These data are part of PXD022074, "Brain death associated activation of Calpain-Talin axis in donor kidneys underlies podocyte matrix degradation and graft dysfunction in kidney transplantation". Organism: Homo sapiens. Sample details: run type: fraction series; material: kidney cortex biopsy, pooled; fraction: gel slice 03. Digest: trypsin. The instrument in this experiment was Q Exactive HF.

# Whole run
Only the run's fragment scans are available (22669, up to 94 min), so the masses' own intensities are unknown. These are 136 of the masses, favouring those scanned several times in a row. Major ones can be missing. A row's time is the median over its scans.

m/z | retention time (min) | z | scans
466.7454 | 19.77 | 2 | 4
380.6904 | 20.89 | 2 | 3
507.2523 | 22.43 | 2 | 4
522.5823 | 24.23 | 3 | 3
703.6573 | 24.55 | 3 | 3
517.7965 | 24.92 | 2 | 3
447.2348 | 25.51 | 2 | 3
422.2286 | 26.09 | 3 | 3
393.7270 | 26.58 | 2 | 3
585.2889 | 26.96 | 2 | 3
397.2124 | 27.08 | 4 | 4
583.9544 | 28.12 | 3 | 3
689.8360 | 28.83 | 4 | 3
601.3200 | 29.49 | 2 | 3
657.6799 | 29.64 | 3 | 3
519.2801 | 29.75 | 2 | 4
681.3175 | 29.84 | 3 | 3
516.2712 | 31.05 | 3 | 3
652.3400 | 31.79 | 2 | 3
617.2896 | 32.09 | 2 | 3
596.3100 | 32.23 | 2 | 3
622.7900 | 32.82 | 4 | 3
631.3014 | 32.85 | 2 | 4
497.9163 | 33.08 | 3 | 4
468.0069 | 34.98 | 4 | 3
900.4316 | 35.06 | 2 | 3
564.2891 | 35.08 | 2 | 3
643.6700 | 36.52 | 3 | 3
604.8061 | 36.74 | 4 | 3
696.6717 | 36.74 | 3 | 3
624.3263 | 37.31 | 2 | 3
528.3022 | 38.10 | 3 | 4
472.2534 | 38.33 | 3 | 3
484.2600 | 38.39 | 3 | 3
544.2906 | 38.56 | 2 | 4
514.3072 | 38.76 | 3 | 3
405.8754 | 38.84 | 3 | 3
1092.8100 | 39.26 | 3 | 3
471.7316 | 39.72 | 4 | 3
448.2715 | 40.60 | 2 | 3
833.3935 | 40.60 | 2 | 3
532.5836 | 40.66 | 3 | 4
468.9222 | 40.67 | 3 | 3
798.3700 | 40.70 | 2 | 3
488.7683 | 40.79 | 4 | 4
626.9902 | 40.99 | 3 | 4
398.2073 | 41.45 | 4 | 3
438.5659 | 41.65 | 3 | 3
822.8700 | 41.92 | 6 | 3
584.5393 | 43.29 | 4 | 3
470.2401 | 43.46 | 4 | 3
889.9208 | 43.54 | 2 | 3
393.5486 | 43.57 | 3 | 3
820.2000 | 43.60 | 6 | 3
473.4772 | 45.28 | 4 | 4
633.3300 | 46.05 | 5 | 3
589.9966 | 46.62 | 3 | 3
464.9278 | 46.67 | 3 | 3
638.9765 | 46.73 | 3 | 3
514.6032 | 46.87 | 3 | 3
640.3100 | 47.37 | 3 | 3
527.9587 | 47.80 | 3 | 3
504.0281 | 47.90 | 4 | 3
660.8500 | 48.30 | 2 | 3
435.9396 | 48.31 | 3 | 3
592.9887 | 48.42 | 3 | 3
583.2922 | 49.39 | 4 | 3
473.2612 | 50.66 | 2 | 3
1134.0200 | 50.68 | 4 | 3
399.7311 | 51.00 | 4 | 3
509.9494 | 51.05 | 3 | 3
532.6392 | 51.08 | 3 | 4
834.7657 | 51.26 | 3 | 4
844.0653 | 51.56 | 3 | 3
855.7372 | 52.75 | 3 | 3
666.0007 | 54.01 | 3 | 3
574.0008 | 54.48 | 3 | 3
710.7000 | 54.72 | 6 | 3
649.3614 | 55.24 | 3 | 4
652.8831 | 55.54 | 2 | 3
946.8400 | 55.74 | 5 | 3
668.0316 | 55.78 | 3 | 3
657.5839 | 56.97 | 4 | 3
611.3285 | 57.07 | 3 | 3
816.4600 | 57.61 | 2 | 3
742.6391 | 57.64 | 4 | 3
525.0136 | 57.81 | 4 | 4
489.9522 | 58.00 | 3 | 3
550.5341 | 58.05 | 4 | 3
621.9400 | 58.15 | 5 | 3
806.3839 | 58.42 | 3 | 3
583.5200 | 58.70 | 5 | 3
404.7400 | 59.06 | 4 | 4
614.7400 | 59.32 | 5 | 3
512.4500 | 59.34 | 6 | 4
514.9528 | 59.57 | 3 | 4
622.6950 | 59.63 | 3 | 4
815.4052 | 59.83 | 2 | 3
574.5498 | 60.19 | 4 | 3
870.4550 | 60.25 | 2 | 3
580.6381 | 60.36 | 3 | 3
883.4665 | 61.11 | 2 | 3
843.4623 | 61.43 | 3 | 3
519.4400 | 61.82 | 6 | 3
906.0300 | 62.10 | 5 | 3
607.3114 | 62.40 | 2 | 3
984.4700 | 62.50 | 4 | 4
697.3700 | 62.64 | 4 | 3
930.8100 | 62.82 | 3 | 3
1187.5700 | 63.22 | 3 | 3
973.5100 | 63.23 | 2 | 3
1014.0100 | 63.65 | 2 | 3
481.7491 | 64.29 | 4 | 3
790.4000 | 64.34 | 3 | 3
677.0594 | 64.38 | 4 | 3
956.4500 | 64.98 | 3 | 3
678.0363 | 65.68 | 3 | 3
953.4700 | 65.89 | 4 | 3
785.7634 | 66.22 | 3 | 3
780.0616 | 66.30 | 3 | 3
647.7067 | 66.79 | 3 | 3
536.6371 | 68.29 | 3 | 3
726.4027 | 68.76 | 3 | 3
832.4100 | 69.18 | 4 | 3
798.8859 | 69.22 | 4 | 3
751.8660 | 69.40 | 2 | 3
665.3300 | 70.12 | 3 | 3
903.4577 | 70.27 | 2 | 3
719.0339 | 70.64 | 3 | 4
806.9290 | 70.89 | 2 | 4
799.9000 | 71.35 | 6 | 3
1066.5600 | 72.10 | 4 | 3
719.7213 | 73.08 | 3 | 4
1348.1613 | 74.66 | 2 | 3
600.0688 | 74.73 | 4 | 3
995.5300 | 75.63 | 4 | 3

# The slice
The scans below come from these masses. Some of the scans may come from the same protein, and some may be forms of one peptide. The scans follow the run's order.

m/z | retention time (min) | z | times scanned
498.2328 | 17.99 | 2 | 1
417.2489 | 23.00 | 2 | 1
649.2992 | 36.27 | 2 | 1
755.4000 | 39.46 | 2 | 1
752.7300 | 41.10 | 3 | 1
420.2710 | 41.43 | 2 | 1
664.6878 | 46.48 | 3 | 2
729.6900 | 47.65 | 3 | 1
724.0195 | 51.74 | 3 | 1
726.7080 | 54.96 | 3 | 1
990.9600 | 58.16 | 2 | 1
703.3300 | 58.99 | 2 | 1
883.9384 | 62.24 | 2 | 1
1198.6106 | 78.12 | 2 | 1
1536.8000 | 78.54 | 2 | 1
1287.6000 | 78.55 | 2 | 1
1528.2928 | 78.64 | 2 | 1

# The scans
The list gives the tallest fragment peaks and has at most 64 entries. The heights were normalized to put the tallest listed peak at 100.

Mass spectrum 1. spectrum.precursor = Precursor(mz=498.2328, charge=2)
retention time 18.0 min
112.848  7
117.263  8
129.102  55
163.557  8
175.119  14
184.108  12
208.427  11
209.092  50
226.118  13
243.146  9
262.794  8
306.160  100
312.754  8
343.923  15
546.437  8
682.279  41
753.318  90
Top candidate: NKASSSDMR (high)
Source protein: Utrophin (UTRN, P46939)
Explained peaks:
y1	175.119
b2-NH3	226.118
b2	243.146
y2	306.160
y6	682.279
y7	753.318

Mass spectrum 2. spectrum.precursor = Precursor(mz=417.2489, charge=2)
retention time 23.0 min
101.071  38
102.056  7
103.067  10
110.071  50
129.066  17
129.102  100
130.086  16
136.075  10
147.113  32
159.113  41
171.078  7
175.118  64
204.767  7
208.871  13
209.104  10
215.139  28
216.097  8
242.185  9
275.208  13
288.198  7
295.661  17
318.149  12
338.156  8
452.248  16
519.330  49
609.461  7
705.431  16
Top candidate: GASVMIKK (high)
Source protein: DmX-like protein 1 (DMXL1, Q9Y485)
Explained peaks:
a2	101.071
b2	129.066
y1-H2O	129.102
y1-NH3	130.086
y1	147.113
b3	216.097
y2	275.208
SVM internal	318.149
y4	519.330
y6	705.431

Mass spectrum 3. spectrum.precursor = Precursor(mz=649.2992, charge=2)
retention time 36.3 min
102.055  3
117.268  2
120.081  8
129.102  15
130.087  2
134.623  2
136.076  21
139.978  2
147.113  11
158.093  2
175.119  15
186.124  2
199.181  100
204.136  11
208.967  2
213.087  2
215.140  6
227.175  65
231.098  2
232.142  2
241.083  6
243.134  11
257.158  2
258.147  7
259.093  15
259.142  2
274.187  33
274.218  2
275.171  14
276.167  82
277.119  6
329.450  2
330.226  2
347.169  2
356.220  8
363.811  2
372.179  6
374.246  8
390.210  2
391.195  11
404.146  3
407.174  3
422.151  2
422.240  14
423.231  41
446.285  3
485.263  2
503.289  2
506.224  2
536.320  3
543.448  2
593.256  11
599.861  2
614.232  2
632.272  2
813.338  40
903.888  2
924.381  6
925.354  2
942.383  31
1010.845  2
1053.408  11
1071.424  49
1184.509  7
Top candidate: LLEEYGSDDTR (high)
Source protein: Utrophin (UTRN, P46939)
Explained peaks:
Imm-E	102.055
Imm-Y	136.076
y1-NH3	158.093
y1	175.119
a2	199.181
LE-CO internal	215.140
b2	227.175
EE-CO internal	231.098
EE-H2O internal	241.083
LE internal	243.134
EE internal	259.093
y2-NH3	259.142
y2	276.167
b3	356.220
LEE internal	372.179
y3	391.195
y7^2+	407.174
b4	485.263
y4	506.224
y5	593.256
y6-H2O	632.272
y7	813.338
y8-H2O	924.381
y8-NH3	925.354
y8	942.383
y9-H2O	1053.408
y9	1071.424
y10	1184.509

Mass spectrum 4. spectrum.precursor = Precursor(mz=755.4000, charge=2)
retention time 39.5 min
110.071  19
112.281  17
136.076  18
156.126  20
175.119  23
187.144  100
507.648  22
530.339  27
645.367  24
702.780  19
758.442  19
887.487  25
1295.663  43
Top candidate: TLSTGYEIDGGKLR (fairly high)
Source protein: DmX-like protein 1 (DMXL1, Q9Y485)
Explained peaks:
Imm-Y	136.076
y1	175.119
a2	187.144
y5	530.339
y6	645.367
y7	758.442
y8	887.487
y12	1295.663

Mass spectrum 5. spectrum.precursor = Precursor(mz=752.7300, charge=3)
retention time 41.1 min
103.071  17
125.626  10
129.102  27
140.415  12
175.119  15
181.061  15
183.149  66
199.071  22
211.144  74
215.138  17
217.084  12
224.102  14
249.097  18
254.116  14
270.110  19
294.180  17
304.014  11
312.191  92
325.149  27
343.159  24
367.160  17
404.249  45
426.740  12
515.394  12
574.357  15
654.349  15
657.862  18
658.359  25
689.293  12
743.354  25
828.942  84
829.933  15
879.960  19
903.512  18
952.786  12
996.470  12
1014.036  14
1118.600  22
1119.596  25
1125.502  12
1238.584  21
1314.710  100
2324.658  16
Top candidate: ESAPLTPSSAPVSQESLAVKEK as its M+1 isotope (fairly high)
Source protein: DmX-like protein 1 (DMXL1, Q9Y485)
Explained peaks:
y1-H2O	129.102
b2-H2O	199.071
b2	217.084
b3-H2O	270.110
PLT-H2O internal	294.180
PLT internal	312.191
PSSA internal	343.159
b4-H2O	367.160
y3	404.249
y5	574.357
y12^2+	657.862
y12^2+ M+1	658.359
y16^2+	828.942
y8	903.512
y10	1118.600
y10 M+1	1119.596
y12	1314.710

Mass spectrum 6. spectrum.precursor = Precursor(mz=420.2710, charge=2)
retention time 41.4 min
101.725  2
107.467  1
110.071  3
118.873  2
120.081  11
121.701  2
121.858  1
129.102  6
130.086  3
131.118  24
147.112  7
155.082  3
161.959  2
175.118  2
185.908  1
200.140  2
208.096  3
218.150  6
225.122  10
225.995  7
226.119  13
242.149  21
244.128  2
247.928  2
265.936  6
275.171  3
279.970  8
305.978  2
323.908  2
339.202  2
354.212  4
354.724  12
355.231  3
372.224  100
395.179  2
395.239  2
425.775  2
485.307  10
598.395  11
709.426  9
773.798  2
Top candidate: LQIIPGAK (high)
Source protein: DmX-like protein 1 (DMXL1, Q9Y485)
Explained peaks:
y1-H2O	129.102
y1-NH3	130.086
y1	147.112
PG internal	155.082
y2-H2O	200.140
y2	218.150
b2-NH3	225.122
PGA internal	226.119
b2	242.149
y3	275.171
IPGA internal	339.202
y4-H2O	354.212
b3	355.231
y4	372.224
y5	485.307
y6	598.395
y7-NH3	709.426

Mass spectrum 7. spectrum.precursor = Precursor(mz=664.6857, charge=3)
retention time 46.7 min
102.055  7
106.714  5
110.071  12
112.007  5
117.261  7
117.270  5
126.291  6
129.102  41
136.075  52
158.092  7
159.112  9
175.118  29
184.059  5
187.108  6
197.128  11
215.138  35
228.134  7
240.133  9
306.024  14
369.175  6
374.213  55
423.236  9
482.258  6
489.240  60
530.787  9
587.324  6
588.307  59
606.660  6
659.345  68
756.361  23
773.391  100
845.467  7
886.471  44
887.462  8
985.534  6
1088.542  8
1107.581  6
Top candidate: ELKEKEYSVLNAVDQAR (high)
Source protein: Utrophin (UTRN, P46939)
Explained peaks:
a1	102.055
Imm-Y	136.075
y1-NH3	158.092
SV-CO internal	159.112
y1	175.118
SV internal	187.108
a2	215.138
LN internal	228.134
y3	374.213
b4-H2O	482.258
y4	489.240
y5	588.307
y6	659.345
y7-NH3	756.361
y7	773.391
y8	886.471
y9	985.534

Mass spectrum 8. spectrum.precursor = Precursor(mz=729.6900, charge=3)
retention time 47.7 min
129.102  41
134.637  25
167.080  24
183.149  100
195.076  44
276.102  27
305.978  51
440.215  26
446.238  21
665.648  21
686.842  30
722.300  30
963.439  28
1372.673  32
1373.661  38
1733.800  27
Top candidate: QM(ox)PIGGDVPALQLQYDHC(cam)K as its M+1 isotope (low)
Source protein: Utrophin (UTRN, P46939), if the peptide is right
Explained peaks:
y1-H2O	129.102
b2	276.102
PIGGD internal	440.215
y11^2+	686.842
y5	722.300
y7	963.439
y11	1372.673

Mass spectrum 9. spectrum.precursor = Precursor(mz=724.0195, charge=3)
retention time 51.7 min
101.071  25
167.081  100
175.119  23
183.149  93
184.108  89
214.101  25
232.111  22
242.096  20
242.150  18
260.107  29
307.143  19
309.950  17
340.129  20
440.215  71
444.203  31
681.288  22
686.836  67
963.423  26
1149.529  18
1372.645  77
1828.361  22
Top candidate: QMPIGGDVPALQLQYDHC(cam)K (fairly high)
Source protein: Utrophin (UTRN, P46939)
Explained peaks:
a1	101.071
a2	232.111
b2-H2O	242.096
LQ internal	242.150
b2	260.107
y2	307.143
b3-NH3	340.129
PIGGD internal	440.215
y3	444.203
y11^2+	686.836
y7	963.423
y11	1372.645

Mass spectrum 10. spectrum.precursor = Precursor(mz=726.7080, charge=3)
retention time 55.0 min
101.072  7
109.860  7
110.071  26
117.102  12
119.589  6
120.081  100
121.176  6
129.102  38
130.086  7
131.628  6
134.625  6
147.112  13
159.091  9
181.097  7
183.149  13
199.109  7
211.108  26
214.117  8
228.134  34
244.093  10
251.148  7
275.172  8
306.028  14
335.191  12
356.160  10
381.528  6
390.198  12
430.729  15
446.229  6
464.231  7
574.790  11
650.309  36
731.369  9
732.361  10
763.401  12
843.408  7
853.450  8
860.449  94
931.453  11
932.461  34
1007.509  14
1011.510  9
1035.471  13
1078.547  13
Top candidate: VQDQTGKETLAFPLWESTK (high)
Source protein: DmX-like protein 1 (DMXL1, Q9Y485)
Explained peaks:
Imm-Q	101.072
Imm-F	120.081
y1-H2O	129.102
y1-NH3	130.086
y1	147.112
Imm-W	159.091
b2-NH3	211.108
b2	228.134
QD internal	244.093
y3	335.191
y7^2+	430.729
y4-H2O	446.229
y4	464.231
y5	650.309
y6	763.401
y7-NH3	843.408
y7	860.449
y8	1007.509
y9	1078.547

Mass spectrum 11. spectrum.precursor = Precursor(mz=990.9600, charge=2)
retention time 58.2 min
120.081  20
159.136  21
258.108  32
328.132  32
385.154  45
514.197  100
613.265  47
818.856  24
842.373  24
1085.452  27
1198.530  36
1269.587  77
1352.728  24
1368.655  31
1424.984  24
Top candidate: C(pyrocam)IAGEVVALNEAESNHER (low)
Source protein: DmX-like protein 1 (DMXL1, Q9Y485), if the peptide is right
Explained peaks:
AGE internal	258.108
b3	328.132
b4	385.154
b5	514.197
b6	613.265
y7	842.373
y9	1085.452
y10	1198.530
y11	1269.587
y12	1368.655

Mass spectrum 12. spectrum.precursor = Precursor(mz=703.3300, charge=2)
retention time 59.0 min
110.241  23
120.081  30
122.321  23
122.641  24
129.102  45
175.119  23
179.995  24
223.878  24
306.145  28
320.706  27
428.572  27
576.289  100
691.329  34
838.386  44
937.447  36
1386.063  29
Top candidate: GFTYVFDLC(cam)QR (high)
Source protein: DmX-like protein 1 (DMXL1, Q9Y485)
Explained peaks:
Imm-F	120.081
y1	175.119
b3	306.145
y4	576.289
y6	838.386
y7	937.447

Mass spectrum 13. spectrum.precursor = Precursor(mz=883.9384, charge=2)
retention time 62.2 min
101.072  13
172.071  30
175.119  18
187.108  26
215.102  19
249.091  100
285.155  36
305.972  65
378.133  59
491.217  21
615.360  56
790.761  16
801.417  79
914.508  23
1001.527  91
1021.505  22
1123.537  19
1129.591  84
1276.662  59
Top candidate: M(ox)TELFQSLADLNNVR (high)
Source protein: Utrophin (UTRN, P46939)
Explained peaks:
Imm-Q	101.072
y1	175.119
b2	249.091
b3	378.133
b4	491.217
y5	615.360
y7	801.417
y8	914.508
y9	1001.527
y10	1129.591
y11	1276.662

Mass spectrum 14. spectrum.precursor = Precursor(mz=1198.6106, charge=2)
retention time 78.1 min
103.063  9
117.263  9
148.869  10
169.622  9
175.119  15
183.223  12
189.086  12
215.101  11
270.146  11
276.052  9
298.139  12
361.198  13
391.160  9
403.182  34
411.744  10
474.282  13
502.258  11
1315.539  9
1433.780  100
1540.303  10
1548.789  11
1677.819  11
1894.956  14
Top candidate: STVDVAFQDPSAVYSELILWR (fairly high)
Source protein: DmX-like protein 1 (DMXL1, Q9Y485)
Explained peaks:
y1	175.119
b2	189.086
VD internal	215.101
b3-H2O	270.146
y2	361.198
FQD internal	391.160
b4	403.182
y3	474.282
y12	1433.780
y13	1548.789
y16	1894.956

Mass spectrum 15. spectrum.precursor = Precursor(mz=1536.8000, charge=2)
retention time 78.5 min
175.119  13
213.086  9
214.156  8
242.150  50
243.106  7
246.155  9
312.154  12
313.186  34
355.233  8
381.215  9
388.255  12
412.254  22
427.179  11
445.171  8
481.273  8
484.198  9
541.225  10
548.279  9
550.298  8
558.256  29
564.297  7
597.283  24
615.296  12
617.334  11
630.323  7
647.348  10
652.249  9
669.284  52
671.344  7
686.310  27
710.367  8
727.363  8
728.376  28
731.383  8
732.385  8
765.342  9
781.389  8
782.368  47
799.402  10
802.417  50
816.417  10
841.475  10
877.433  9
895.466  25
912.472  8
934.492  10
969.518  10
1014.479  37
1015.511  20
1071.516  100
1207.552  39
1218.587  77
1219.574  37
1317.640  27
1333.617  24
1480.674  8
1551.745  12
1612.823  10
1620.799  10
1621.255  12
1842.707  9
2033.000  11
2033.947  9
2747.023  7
Top candidate: QISDNQILLQELGP(ox)GDGIVMAFDNVLQK as its M+1 isotope (very low); or QISDNQILLQELGPGDGIVM(ox)AFDNVLQK as its M+1 isotope (very low); or QISDNQILLQELGPGDGIVM(ox)AFDN(deam)VLQK (very low)
Source protein: Utrophin (UTRN, P46939), if the peptide is right
Explained peaks for the leading candidate:
a2	214.156
b2	242.150
b3-NH3	312.154
QIL internal	355.233
y3	388.255
b4-NH3	427.179
b5-NH3	541.225
b5	558.256
b6-NH3	669.284
b6	686.310
b7-H2O	781.389
b7-NH3	782.368
b7	799.402
y17^2+	895.466
b8	912.472
y8	934.492
y19-NH3^2+	1015.511

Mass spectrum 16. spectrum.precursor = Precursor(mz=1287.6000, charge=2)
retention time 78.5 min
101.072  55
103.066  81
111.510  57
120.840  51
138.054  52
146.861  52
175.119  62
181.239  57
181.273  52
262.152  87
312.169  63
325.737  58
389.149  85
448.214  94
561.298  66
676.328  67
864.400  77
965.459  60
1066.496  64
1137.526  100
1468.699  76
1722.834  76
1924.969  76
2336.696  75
Top candidate: MEQMSLMALADTIATTSTDIGESR as its M+2 isotope (fairly high)
Source protein: DmX-like protein 1 (DMXL1, Q9Y485)
Explained peaks:
Imm-Q	101.072
y1	175.119
y2	262.152
b3	389.149
y4	448.214
y5	561.298
y6	676.328
y8	864.400
y9	965.459
y10	1066.496
y11	1137.526

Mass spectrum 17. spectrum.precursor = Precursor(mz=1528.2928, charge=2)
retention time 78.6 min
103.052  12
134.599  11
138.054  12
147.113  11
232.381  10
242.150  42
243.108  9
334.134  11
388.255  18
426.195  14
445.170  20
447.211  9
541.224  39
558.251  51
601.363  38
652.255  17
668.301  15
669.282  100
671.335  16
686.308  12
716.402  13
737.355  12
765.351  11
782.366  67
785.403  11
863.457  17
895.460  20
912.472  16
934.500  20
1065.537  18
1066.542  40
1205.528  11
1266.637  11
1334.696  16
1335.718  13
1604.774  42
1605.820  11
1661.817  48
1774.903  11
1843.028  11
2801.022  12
Top candidate: QISDNQILLQELGPGDGIVMAFDNVLQK (fairly high)
Source protein: Utrophin (UTRN, P46939)
Explained peaks:
y1	147.113
b2	242.150
NQ internal	243.108
y3	388.255
b4-H2O	426.195
SDNQ internal	445.170
b5-NH3	541.224
b5	558.251
y5	601.363
b6-H2O	668.301
b6-NH3	669.282
b6	686.308
y6	716.402
b7-NH3	782.366
y7	863.457
b8-NH3	895.460
b8	912.472
y8	934.500
y9	1065.537
y12	1334.696

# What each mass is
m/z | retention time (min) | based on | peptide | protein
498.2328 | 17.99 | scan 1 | NKASSSDMR | UTRN
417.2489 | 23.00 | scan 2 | GASVMIKK | DMXL1
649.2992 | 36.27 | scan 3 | LLEEYGSDDTR | UTRN
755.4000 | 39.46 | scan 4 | TLSTGYEIDGGKLR | DMXL1
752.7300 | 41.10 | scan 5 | ESAPLTPSSAPVSQESLAVKEK as its M+1 isotope | DMXL1
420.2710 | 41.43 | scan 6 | LQIIPGAK | DMXL1
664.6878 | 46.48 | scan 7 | ELKEKEYSVLNAVDQAR | UTRN
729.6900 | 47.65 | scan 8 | QM(ox)PIGGDVPALQLQYDHC(cam)K as its M+1 isotope (uncertain) | UTRN, if the peptide is right
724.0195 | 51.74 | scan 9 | QMPIGGDVPALQLQYDHC(cam)K | UTRN
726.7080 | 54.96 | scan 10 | VQDQTGKETLAFPLWESTK | DMXL1
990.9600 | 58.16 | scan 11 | C(pyrocam)IAGEVVALNEAESNHER (only a guess) | DMXL1, if the peptide is right
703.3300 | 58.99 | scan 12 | GFTYVFDLC(cam)QR | DMXL1
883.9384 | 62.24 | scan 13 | M(ox)TELFQSLADLNNVR | UTRN
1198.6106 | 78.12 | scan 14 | STVDVAFQDPSAVYSELILWR | DMXL1
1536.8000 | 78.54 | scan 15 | QISDNQILLQELGP(ox)GDGIVMAFDNVLQK as its M+1 isotope (only a guess) | UTRN, if the peptide is right
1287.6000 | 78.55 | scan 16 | MEQMSLMALADTIATTSTDIGESR as its M+2 isotope | DMXL1
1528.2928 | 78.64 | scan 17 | QISDNQILLQELGPGDGIVMAFDNVLQK | UTRN

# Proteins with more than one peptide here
- Scans 1, 3, 7, 9, 13 and 17: 6 peptides of Utrophin (UTRN, P46939). These scans cover residues 2295-2303, 2373-2411, 2585-2603, 2608-2624 and 2845-2859 of its 3433 residues. Scans 8 and 15 may belong here too.
- Scans 2, 4, 5, 6, 10, 12, 14 and 16: 8 peptides of DmX-like protein 1 (DMXL1, Q9Y485). These scans cover residues 47-54, 689-709, 1172-1190, 1504-1527, 2043-2056, 2402-2423, 2735-2742 and 2908-2918 of its 3027 residues. Scan 11 may belong here too.